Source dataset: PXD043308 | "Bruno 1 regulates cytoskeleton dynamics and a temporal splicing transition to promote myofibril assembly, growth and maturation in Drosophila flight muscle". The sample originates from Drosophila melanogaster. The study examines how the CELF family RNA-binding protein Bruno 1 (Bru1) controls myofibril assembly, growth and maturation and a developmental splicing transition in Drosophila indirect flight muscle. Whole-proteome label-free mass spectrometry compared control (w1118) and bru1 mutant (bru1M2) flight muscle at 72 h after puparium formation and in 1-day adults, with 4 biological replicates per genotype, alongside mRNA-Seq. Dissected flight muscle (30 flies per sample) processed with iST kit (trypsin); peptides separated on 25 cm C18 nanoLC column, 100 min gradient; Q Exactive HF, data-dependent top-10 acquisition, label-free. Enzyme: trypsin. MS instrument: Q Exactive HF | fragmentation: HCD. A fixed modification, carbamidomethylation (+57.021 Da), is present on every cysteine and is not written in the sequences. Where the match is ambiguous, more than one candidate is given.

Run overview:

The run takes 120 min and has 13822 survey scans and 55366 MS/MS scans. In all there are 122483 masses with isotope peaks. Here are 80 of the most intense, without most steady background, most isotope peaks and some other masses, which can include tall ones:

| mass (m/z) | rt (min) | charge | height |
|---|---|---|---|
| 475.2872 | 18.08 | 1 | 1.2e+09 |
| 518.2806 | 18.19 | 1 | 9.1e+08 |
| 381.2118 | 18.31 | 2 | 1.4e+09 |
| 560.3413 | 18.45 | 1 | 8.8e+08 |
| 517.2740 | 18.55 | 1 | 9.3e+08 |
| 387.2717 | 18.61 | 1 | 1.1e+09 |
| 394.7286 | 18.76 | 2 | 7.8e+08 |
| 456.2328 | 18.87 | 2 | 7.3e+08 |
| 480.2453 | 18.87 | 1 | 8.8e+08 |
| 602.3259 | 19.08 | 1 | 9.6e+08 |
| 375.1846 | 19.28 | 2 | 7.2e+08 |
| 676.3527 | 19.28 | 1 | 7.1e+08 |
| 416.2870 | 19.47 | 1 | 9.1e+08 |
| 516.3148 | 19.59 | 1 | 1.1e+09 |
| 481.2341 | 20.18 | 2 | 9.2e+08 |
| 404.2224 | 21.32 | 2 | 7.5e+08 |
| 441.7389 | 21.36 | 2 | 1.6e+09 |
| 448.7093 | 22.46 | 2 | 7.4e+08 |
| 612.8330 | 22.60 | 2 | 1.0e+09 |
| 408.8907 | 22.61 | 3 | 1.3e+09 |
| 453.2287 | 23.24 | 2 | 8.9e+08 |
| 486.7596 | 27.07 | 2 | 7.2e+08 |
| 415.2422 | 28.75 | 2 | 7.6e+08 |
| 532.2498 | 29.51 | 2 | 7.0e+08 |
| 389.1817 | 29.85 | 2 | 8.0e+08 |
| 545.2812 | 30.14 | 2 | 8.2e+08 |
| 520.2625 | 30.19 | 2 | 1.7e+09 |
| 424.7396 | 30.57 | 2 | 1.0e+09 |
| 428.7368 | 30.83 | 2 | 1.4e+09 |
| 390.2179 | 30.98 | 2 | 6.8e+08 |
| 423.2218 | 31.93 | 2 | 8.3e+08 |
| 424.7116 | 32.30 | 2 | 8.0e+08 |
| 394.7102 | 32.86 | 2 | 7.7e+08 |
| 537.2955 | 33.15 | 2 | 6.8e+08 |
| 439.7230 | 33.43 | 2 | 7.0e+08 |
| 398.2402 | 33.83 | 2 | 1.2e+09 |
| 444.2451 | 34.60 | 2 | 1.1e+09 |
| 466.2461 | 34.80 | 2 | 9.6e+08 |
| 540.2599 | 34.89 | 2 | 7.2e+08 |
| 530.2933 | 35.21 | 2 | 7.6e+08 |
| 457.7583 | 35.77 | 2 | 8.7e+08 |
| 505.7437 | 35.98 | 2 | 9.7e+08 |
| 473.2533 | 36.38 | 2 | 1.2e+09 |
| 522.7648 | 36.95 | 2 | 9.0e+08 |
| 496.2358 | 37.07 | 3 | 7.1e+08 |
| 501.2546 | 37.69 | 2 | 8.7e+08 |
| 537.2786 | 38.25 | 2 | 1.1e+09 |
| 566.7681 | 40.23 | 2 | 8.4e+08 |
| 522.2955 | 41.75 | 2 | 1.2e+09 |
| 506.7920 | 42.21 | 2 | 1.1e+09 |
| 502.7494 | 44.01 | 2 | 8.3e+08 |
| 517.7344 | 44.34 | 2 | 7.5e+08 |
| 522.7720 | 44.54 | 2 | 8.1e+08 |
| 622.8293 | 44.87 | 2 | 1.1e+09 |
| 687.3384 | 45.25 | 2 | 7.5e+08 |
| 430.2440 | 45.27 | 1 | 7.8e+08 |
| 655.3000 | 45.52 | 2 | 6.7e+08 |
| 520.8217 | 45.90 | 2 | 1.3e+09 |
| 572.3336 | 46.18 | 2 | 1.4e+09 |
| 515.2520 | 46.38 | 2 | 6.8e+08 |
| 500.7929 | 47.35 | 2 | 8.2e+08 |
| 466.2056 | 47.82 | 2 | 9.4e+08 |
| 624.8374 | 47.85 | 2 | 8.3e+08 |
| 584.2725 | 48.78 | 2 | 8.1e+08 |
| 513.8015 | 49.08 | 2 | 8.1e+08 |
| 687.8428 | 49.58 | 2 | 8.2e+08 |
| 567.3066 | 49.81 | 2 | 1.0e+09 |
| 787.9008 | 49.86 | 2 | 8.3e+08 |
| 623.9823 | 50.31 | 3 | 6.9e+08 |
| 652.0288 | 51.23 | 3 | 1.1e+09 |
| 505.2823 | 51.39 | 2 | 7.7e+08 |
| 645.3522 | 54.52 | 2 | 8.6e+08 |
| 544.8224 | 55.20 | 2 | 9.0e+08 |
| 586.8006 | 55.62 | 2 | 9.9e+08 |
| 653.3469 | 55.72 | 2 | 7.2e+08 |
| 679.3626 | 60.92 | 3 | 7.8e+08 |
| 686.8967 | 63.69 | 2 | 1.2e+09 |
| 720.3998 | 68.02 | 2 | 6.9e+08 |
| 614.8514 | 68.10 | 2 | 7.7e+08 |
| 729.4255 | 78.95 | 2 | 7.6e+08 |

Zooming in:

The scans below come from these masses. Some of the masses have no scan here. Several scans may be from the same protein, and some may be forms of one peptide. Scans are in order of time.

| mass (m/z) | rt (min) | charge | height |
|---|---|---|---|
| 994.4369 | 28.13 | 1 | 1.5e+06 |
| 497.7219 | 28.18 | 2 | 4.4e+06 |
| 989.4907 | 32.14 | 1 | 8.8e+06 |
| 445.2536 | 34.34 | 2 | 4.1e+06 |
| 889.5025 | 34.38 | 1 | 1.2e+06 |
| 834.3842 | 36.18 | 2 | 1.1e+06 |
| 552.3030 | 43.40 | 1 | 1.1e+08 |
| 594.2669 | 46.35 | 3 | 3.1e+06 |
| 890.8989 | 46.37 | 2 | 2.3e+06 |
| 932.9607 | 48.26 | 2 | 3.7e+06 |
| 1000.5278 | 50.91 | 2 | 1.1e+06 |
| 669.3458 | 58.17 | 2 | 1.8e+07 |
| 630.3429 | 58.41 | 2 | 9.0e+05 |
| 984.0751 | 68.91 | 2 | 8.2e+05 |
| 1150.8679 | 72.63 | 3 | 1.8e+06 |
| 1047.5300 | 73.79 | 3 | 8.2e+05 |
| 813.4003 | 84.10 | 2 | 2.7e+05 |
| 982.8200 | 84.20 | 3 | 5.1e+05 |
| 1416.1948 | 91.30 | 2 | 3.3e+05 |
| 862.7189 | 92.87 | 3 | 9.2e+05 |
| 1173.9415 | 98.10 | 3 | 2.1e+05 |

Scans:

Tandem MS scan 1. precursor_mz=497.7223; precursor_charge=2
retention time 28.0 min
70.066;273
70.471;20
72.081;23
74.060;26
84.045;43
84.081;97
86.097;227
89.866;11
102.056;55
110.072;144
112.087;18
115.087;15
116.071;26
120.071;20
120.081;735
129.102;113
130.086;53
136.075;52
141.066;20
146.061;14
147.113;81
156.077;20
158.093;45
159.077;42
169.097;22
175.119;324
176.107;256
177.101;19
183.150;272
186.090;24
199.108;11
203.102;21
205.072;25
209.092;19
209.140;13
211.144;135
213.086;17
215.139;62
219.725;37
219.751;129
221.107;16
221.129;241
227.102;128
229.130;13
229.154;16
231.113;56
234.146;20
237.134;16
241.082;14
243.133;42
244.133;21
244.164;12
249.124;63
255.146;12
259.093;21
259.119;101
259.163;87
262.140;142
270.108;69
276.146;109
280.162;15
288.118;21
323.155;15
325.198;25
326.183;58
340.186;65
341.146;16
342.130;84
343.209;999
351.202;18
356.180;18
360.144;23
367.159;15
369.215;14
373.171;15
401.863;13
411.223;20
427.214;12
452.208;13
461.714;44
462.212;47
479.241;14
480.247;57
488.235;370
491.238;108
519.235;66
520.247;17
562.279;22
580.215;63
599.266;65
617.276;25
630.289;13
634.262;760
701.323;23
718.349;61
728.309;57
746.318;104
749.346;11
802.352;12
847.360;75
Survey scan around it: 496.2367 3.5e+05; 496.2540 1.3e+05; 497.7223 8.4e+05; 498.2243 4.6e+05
Peaks accounted for: 147.113 y1; 262.140 y2; 488.235 y4; 617.276 y5; 746.318 y6; 847.360 y7; 249.124 b2; 129.102 y1-H2O; 130.086 y1-NH3; 244.133 y2-H2O; 373.171 y3-H2O; 599.266 y5-H2O; 728.309 y6-H2O; 231.113 b2-H2O; 221.129 a2; 342.130 internal-PED; 70.066 imm P; 74.060 imm T; 84.045 imm E-H2O; 84.081 imm K-NH3; 102.056 imm E; 120.081 imm F
Candidates, best first:
1. FTEEPEDK (99%)

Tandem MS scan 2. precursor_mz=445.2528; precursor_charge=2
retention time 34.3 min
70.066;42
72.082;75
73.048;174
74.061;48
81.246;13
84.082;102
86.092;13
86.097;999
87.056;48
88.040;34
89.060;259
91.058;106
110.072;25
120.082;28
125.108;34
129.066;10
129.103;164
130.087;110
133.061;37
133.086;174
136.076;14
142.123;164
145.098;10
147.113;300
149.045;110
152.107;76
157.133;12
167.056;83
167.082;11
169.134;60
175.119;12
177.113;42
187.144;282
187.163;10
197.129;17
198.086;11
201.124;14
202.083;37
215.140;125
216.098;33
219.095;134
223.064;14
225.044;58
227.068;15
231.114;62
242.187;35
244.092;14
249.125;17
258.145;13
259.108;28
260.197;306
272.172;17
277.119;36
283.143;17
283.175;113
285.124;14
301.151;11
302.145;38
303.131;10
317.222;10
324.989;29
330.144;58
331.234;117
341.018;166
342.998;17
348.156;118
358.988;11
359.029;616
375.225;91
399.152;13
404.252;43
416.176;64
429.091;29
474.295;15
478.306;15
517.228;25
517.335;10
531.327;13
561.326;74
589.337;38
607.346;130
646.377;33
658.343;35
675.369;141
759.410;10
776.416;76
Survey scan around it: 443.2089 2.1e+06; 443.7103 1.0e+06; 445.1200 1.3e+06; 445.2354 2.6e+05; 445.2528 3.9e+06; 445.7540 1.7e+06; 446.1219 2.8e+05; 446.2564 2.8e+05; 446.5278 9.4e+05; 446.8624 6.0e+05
Peaks accounted for: 147.113 y1; 260.197 y2; 375.225 y3; 474.295 y4; 561.326 y5; 675.369 y6; 776.416 y7; 215.140 b2; 129.103 y1-H2O; 130.087 y1-NH3; 242.187 y2-H2O; 658.343 y6-NH3; 197.129 b2-H2O; 187.144 a2; 283.143 internal-NSV-H2O; 301.151 internal-NSV; 303.131 internal-TNS; 416.176 internal-NSVD; 72.082 imm V; 74.061 imm T; 84.082 imm K-NH3; 86.097 imm L/I; 87.056 imm N; 88.040 imm D
Candidates, best first:
1. LTNSVDLK (99%)

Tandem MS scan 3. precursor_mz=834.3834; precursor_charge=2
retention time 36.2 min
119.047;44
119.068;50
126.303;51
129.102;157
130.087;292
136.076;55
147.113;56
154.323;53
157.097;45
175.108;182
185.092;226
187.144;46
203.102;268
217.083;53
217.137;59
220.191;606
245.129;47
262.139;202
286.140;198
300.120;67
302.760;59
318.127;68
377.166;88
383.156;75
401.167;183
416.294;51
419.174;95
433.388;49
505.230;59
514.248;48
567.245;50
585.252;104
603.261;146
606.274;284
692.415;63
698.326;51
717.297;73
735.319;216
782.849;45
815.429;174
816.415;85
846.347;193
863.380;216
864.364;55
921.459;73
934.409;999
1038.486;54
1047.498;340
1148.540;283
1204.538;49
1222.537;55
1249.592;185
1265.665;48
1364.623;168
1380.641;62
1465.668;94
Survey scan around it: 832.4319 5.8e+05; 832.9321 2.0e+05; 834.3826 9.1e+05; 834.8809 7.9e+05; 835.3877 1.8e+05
Peaks accounted for: 147.113 y1; 262.139 y2; 377.166 y3; 505.230 y4; 606.274 y5; 735.319 y6; 863.380 y7; 934.409 y8; 1047.498 y9; 1148.540 y10; 1249.592 y11; 1364.623 y12; 1465.668 y13; 203.102 b2; 419.174 b4; 129.102 y1-H2O; 130.087 y1-NH3; 717.297 y6-H2O; 846.347 y7-NH3; 185.092 b2-H2O; 286.140 b3-H2O; 401.167 b4-H2O; 603.261 b6-H2O; 175.108 a2; 217.083 internal-TD
Candidates, best first:
1. TTTDTTIAQETQDDK (99%)

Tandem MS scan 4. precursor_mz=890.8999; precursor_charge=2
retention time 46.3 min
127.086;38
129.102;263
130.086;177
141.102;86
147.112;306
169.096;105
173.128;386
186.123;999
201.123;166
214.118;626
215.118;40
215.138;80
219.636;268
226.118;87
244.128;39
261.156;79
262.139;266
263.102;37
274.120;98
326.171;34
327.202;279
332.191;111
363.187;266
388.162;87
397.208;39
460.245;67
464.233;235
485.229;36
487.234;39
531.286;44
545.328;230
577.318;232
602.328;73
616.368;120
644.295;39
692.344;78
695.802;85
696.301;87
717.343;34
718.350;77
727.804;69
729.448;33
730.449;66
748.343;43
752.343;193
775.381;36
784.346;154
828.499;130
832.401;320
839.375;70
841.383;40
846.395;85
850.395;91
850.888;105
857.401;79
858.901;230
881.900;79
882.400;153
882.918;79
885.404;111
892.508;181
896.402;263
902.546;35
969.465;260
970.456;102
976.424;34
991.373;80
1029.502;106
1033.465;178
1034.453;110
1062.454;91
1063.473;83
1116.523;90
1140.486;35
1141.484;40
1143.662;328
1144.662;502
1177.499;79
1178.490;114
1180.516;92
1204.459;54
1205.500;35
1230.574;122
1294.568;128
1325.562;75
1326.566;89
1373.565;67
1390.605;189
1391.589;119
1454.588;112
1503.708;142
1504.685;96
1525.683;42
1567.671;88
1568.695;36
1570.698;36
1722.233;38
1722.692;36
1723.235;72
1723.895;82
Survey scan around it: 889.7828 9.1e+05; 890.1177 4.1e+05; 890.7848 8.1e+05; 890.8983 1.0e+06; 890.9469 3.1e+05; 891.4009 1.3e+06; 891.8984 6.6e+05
Peaks accounted for: 147.112 y1; 262.139 y2; 363.187 y3; 464.233 y4; 577.318 y5; 692.344 y6; 839.375 y7; 896.402 y8; 1033.465 y9; 1294.568 y11; 1454.588 y12; 727.804 y12^2; 1567.671 y13; 784.346 y13^2; 214.118 b2; 327.202 b3; 487.234 b4; 748.343 b6; 885.404 b7; 129.102 y1-H2O; 130.086 y1-NH3; 244.128 y2-H2O; 775.381 y7-CH4SO; 832.401 y8-CH4SO; 969.465 y9-CH4SO; 1116.523 y10-CH4SO; 1230.574 y11-CH4SO; 1390.605 y12-CH4SO; 695.802 y12-CH4SO^2; 752.343 y13-CH4SO^2; 1140.486 b10-CH4SO; 1570.698 b14-CH4SO; 186.123 a2; 857.401 a7; 858.901 precursor-CH4SO^2; 881.900 precursor-H2O^2; 388.162 internal-LCN; 696.301 y12-CH4SO^2 13C; 882.400 precursor-H2O^2 13C; 1141.484 b10-CH4SO 13C
Candidates, best first:
1. NVLCNFHGM[+15.9949]DLTTDK (99%)

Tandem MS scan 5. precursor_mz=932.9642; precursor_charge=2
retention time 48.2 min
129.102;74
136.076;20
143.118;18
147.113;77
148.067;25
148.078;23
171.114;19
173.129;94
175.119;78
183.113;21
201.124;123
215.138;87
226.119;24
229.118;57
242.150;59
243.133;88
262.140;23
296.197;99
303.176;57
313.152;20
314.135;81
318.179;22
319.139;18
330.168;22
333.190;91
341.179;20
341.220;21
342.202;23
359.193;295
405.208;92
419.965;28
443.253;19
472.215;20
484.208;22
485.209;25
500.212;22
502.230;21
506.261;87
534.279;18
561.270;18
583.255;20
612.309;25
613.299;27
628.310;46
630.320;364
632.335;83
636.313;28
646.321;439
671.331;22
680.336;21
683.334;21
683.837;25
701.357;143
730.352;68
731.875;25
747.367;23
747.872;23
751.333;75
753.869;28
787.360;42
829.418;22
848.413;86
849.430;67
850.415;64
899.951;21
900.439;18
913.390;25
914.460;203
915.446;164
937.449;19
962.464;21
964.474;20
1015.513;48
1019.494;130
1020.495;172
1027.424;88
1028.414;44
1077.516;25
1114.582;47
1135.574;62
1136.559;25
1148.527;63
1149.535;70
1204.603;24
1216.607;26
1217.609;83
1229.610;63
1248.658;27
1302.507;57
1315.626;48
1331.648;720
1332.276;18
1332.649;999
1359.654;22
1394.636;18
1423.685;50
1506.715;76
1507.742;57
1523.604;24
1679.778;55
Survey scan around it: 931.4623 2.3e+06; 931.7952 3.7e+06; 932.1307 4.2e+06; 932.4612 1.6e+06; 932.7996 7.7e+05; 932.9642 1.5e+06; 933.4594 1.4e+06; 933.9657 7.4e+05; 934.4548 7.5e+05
Peaks accounted for: 147.113 y1; 262.140 y2; 359.193 y3; 506.261 y4; 730.352 y6; 829.418 y7; 1015.513 y9; 1114.582 y10; 1229.610 y11; 683.837 y12^2; 1423.685 y13; 747.872 y14^2; 171.114 b2; 242.150 b3; 636.313 b7; 751.333 b8; 850.415 b9; 937.449 b10; 1135.574 b12; 1359.654 b14; 680.336 b14^2; 1506.715 b15; 753.869 b15^2; 129.102 y1-H2O; 341.179 y3-H2O; 1204.603 b13-H2O; 671.331 b14-H2O^2; 143.118 a2
Candidates, best first:
1. GLAEAGHDVSVVSHFPDK (99%)

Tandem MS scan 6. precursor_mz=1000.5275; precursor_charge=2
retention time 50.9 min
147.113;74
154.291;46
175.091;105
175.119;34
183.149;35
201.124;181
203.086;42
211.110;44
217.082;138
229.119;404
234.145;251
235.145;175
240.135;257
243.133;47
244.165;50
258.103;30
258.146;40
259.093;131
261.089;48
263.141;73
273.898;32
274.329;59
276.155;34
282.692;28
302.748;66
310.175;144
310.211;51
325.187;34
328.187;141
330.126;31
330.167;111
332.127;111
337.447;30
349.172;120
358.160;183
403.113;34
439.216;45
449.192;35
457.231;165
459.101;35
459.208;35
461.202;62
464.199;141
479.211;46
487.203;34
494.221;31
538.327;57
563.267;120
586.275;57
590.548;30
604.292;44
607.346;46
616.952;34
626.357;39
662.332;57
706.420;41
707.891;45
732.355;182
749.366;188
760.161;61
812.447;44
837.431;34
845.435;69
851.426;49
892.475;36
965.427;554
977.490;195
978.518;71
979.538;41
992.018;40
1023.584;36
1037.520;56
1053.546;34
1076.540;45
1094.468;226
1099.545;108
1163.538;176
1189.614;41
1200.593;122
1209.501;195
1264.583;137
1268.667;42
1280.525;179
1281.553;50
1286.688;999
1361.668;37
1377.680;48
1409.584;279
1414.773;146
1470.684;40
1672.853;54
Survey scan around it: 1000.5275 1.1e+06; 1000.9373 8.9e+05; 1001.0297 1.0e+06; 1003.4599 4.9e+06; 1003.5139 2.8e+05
Peaks accounted for: 147.113 y1; 234.145 y2; 349.172 y3; 464.199 y4; 563.267 y5; 662.332 y6; 749.366 y7; 977.490 y9; 1076.540 y10; 1189.614 y11; 1286.688 y12; 1414.773 y13; 707.891 y13^2; 1672.853 y15; 229.119 b2; 328.187 b3; 457.231 b4; 586.275 b5; 1023.584 b9; 626.357 b11^2; 732.355 y7-NH3; 1268.667 y12-H2O; 211.110 b2-H2O; 310.175 b3-H2O; 439.216 b4-H2O; 201.124 a2; 992.018 precursor-NH3^2; 240.135 internal-EK-H2O; 258.146 internal-EK; 259.093 internal-EE; 310.211 internal-PIV; 358.160 internal-VEE; 538.327 internal-PIVEV
Candidates, best first:
1. EVVEEKPIVEVSVVDDSK (99%)

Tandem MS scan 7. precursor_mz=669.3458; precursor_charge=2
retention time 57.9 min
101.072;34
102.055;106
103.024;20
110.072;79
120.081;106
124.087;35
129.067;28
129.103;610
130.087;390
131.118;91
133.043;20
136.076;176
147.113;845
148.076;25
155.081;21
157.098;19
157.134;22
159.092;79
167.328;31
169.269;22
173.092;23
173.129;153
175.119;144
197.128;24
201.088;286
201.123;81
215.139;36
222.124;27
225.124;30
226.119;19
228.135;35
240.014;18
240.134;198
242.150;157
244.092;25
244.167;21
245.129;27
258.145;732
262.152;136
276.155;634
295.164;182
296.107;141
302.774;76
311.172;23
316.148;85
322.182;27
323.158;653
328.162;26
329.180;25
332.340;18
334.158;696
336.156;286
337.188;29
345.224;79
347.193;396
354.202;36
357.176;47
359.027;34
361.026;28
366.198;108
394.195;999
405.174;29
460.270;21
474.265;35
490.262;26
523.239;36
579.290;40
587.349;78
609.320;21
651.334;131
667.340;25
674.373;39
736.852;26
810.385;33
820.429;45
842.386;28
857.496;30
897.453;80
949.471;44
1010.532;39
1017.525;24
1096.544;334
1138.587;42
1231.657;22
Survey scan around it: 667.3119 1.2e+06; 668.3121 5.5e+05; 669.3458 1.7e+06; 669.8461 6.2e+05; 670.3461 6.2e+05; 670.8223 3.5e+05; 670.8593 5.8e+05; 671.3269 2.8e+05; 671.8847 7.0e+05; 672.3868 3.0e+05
Peaks accounted for: 175.119 y1; 322.182 y2; 579.290 y4; 820.429 y6; 949.471 y7; 1096.544 y8; 242.150 b2; 674.373 y5-H2O; 225.124 b2-NH3; 101.072 imm Q; 102.055 imm E; 120.081 imm F
Candidates, best first:
1. IQFEQLQEFR (55%)

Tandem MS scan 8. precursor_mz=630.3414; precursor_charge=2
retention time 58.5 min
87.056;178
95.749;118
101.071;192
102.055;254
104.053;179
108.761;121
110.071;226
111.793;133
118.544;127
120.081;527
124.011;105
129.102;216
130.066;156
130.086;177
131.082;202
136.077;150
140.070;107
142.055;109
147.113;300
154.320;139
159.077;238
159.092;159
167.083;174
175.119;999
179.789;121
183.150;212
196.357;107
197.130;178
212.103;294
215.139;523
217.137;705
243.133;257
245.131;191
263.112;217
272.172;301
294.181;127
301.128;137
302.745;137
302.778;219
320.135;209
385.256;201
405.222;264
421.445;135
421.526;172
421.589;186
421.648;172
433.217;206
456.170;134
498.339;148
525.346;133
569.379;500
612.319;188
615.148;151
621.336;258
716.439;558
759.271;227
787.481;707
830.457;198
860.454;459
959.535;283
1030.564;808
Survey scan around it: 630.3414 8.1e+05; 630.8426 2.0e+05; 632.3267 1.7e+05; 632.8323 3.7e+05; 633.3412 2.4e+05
Peaks accounted for: 175.119 y1; 272.172 y2; 385.256 y3; 498.339 y4; 569.379 y5; 716.439 y6; 787.481 y7; 959.535 y9; 1030.564 y10; 212.103 b2-H2O; 456.170 b5-NH3; 101.071 a1; 621.336 precursor-H2O^2; 120.081 imm F
Candidates, best first:
1. QTAGDAFALLPR (99%)

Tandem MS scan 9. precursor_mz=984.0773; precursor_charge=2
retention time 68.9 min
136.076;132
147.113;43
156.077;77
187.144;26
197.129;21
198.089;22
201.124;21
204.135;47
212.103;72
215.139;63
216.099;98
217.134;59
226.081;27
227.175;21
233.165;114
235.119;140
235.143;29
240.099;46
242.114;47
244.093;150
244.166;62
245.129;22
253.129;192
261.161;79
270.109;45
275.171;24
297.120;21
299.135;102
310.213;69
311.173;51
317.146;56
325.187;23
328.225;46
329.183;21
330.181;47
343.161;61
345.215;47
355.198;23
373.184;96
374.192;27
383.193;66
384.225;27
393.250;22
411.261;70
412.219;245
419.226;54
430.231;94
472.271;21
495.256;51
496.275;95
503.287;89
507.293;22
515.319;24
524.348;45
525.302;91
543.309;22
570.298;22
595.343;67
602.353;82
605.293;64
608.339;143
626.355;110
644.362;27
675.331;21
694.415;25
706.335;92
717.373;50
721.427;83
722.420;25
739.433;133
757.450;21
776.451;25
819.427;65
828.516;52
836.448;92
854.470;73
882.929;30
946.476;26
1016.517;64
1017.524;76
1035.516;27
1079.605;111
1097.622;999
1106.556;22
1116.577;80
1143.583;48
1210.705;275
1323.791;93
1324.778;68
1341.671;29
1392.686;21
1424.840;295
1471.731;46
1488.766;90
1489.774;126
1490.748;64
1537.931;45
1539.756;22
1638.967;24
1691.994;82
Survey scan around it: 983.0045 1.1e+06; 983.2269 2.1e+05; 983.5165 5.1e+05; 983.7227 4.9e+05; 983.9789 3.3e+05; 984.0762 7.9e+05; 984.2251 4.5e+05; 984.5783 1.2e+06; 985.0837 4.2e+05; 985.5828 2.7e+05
Peaks accounted for: 147.113 y1; 244.166 y2; 345.215 y3; 503.287 y5; 602.353 y6; 828.516 y8; 1097.622 y11; 1210.705 y12; 1323.791 y13; 1424.840 y14; 1537.931 y15; 1638.967 y16; 201.124 b2; 329.183 b3; 430.231 b4; 543.309 b5; 644.362 b6; 757.450 b7; 384.225 y4-H2O; 1079.605 y11-H2O; 311.173 b3-H2O; 412.219 b4-H2O; 525.302 b5-H2O; 626.355 b6-H2O; 739.433 b7-H2O; 515.319 a5; 187.144 internal-TI-CO; 197.129 internal-TI-H2O; 198.089 internal-SQ-H2O; 215.139 internal-TI; 216.099 internal-SQ; 227.175 internal-LL; 270.109 internal-PGD; 299.135 internal-SQT-H2O; 310.213 internal-ITL-H2O; 317.146 internal-SQT; 328.225 internal-ITL; 383.193 internal-LPGD; 496.275 internal-PGDII; 595.343 internal-PGDIIV
Candidates, best first:
1. LSQTITLLPGDIIVTGTPK (99%)

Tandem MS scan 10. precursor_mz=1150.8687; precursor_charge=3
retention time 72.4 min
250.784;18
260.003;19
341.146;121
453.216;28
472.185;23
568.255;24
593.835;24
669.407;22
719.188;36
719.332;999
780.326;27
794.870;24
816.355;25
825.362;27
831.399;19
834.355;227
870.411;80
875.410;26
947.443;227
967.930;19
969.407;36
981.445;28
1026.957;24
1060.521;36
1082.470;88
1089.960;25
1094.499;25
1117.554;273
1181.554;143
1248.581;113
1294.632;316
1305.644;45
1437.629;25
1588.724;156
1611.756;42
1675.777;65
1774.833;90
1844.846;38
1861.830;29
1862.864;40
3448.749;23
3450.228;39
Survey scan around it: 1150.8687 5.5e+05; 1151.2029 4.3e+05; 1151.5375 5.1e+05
Peaks accounted for: nothing assigned
Candidates, best first: none found

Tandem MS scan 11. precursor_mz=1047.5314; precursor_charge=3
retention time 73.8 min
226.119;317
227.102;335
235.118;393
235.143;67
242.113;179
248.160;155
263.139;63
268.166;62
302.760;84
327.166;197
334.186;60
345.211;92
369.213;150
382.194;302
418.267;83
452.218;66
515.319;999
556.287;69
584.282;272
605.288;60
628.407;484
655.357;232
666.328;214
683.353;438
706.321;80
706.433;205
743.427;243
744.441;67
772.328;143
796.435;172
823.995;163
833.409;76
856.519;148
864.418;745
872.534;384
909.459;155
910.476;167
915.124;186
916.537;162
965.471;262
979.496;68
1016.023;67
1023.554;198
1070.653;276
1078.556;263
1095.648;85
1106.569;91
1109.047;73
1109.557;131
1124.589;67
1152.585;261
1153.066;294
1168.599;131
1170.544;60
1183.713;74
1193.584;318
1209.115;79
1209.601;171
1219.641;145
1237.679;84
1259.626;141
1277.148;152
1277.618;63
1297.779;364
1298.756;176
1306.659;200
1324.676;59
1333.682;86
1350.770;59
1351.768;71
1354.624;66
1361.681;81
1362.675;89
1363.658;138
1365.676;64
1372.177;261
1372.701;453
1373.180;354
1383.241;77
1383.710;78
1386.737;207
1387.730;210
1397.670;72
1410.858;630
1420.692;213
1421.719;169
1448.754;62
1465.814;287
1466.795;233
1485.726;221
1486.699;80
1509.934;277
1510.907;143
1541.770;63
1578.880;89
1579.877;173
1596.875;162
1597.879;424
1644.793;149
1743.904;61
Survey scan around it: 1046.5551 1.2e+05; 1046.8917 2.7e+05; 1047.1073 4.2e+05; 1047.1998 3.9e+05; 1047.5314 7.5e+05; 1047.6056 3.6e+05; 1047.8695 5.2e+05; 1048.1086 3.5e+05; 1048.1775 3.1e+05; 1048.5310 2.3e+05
Peaks accounted for: 666.328 y5; 864.418 y7; 965.471 y8; 1078.556 y9; 1193.584 y10; 1306.659 y11; 1420.692 y12; 1644.793 y14; 1016.023 y18^2; 1109.047 y19^2; 1152.585 y20^2; 1209.115 y21^2; 1259.626 y22^2; 1372.177 y24^2; 268.166 b3; 1109.557 b10; 1361.681 b25^2; 1363.658 y24-NH3^2; 605.288 b6-NH3
Candidates, best first:
1. AVPEPQTLSWSSIVSHNIDLTPTFTENR via the M+1 peak (99%)

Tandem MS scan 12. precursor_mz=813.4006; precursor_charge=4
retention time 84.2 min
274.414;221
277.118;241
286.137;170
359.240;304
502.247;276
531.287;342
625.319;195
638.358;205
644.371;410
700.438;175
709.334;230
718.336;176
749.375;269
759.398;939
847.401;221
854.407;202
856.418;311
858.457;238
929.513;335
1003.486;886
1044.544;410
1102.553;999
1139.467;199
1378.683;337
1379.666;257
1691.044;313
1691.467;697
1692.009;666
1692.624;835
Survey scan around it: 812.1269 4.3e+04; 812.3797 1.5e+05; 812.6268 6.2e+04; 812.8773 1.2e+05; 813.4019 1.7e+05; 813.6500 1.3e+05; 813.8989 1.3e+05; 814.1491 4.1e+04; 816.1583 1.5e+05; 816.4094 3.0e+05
Peaks accounted for: nothing assigned
Candidates, best first: not identified

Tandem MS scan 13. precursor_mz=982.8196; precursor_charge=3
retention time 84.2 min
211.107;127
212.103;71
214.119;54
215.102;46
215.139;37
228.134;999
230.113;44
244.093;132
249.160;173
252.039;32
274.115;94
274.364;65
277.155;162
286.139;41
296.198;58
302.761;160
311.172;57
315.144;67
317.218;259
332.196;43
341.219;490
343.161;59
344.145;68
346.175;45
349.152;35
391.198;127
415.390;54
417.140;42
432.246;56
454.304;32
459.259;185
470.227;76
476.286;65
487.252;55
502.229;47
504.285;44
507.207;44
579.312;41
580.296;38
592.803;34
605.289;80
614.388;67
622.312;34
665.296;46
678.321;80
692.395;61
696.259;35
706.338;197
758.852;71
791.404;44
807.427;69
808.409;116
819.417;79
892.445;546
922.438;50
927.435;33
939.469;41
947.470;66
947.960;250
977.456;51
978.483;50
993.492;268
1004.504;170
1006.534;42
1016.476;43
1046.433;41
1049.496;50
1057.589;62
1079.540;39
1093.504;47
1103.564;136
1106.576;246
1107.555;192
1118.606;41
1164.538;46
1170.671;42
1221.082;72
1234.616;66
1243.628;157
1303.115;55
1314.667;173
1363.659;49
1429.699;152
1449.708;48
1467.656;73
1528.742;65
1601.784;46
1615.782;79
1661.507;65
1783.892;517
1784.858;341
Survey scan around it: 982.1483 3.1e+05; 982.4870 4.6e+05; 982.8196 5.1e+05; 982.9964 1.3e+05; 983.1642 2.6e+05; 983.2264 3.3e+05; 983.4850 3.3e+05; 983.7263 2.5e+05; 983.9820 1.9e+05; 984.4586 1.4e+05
Peaks accounted for: 317.218 y3; 432.246 y4; 579.312 y5; 692.395 y6; 807.427 y7; 922.438 y8; 993.492 y9; 1106.576 y10; 1243.628 y11; 622.312 y11^2; 1314.667 y12; 1429.699 y13; 1528.742 y14; 1615.782 y15; 808.409 y15^2; 1783.892 y17; 892.445 y17^2; 1049.496 y19^2; 1164.538 y21^2; 1221.082 y22^2; 228.134 b2; 341.219 b3; 504.285 b4; 706.338 y13-H2O^2; 947.470 y18-H2O^2; 947.960 y18-NH3^2; 211.107 b2-NH3; 487.252 b4-NH3; 1016.476 b8-NH3; 476.286 a4; 215.102 internal-VD; 249.160 internal-LY-CO; 277.155 internal-LY; 286.139 internal-VDA; 315.144 internal-WQ; 344.145 internal-LDD; 391.198 internal-NLY; 417.140 internal-DDW; 470.227 internal-PASVD; 507.207 internal-YLDD
Candidates, best first:
1. LNLYLDDWQPASVDAHLADDLFDGLK via the M+2 peak (99%)

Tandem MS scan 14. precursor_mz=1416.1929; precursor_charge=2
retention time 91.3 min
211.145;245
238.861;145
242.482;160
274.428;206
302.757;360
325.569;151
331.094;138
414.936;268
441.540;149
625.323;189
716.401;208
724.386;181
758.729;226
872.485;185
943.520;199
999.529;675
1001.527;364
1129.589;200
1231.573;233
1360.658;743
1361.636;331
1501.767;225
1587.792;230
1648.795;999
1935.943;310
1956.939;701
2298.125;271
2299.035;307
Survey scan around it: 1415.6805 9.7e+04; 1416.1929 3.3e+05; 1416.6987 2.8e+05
Peaks accounted for: 716.401 y6; 1001.527 y9; 1231.573 y11; 1956.939 y17; 2298.125 y20
Candidates, best first:
1. DVESTPLMPWSEIIDDGLDDVVVER via the M+2 peak (60%)

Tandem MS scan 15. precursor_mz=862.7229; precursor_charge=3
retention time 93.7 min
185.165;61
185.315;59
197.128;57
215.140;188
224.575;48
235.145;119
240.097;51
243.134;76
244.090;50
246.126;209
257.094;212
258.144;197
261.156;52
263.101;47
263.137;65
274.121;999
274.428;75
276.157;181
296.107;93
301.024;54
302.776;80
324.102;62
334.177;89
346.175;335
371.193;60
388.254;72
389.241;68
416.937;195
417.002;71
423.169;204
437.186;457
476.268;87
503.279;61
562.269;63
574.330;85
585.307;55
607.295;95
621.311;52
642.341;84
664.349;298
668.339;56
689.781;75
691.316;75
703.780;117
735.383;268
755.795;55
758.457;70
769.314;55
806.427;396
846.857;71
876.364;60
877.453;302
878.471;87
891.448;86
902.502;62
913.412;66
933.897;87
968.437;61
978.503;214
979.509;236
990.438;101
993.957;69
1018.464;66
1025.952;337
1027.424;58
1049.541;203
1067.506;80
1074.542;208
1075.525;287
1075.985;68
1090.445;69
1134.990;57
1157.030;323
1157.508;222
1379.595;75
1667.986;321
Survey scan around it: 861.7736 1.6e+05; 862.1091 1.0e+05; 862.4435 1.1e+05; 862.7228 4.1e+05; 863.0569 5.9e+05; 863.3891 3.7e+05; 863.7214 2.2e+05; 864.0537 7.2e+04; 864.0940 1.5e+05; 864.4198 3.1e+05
Peaks accounted for: nothing assigned
Candidates, best first: not identified

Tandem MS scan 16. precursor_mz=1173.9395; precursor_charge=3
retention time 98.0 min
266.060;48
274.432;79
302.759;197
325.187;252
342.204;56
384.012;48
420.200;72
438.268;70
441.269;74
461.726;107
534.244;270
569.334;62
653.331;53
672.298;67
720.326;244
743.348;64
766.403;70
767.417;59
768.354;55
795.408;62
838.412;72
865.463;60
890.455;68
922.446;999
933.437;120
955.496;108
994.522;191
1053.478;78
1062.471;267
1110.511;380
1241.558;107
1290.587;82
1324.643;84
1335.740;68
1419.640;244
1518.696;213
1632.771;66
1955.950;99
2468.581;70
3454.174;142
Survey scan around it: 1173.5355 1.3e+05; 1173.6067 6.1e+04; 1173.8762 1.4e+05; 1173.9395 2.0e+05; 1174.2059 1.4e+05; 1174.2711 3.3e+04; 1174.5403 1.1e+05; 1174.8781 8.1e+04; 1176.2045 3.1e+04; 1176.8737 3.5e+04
Peaks accounted for: 420.200 y3; 534.244 y4; 720.326 y5; 933.437 y7; 1062.471 y8; 1290.587 y10; 1419.640 y11; 1518.696 y12; 1955.950 y16; 342.204 b3; 441.269 b4; 569.334 b5; 865.463 b8; 994.522 b9; 325.187 internal-VQP; 438.268 internal-PVQI
Candidates, best first:
1. IIDVQPAQEINIVEPVQIVEEVENVWNMNR via the M+2 peak (75%)
2. IIDVQPAQEIN[+0.9840]IVEPVQIVEEVENVWNMNR via the M+1 peak (10%)
A deamidated peptide is hard to tell from a heavier isotope of the unmodified one.

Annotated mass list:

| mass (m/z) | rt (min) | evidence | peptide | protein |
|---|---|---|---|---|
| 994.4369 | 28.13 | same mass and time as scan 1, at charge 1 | FTEEPEDK | Msp300 |
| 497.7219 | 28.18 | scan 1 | FTEEPEDK | Msp300 |
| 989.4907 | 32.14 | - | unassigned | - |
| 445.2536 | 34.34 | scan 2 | LTNSVDLK | UDP-glucuronosyltransferase (D6W4K8) |
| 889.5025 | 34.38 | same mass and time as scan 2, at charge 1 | LTNSVDLK | UDP-glucuronosyltransferase (D6W4K8) |
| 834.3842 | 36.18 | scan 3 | TTTDTTIAQETQDDK | Msp300 |
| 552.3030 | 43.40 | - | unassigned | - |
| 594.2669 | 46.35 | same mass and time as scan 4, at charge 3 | NVLCNFHGM[+15.9949]DLTTDK | RpS3A |
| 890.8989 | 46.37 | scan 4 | NVLCNFHGM[+15.9949]DLTTDK | RpS3A |
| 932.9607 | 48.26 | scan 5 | GLAEAGHDVSVVSHFPDK | UDP-glucuronosyltransferase (D6W4K8) |
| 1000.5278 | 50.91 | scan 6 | EVVEEKPIVEVSVVDDSK | Msp300 |
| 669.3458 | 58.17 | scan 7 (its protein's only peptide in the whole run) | IQFEQLQEFR (uncertain) | DCTN1-p150, if the peptide is right (rests on one peptide) |
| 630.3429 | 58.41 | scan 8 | QTAGDAFALLPR | Msp300 |
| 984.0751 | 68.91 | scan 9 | LSQTITLLPGDIIVTGTPK | GH23390p (Q95SI7) |
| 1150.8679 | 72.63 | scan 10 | unassigned | - |
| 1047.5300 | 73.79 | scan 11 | AVPEPQTLSWSSIVSHNIDLTPTFTENR via the M+1 peak | Msp300 |
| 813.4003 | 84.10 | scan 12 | unassigned | - |
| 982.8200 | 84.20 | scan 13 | LNLYLDDWQPASVDAHLADDLFDGLK via the M+2 peak | Msp300 |
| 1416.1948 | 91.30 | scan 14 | DVESTPLMPWSEIIDDGLDDVVVER via the M+2 peak (uncertain) | Msp300, if the peptide is right |
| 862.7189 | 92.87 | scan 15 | unassigned | - |
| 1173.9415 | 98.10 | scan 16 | IIDVQPAQEINIVEPVQIVEEVENVWNMNR via the M+2 peak (uncertain) | Msp300 |

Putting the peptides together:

- Scans 1, 3, 6, 8, 11, 13 and 16: 7 peptides of Muscle-specific protein 300 kDa, isoform G (Msp300, M9MRJ4). These scans cover residues 3293-3310, 3634-3663, 5439-5446, 7636-7663, 9085-9111 and 9166-9191 of its 13540 residues. Scan 14 may belong here too.
- Scans 2 and 5: 2 peptides of UDP-glucuronosyltransferase (CG17323-RA, D6W4K8). These scans cover residues 62-79 and 96-103 of its 530 residues.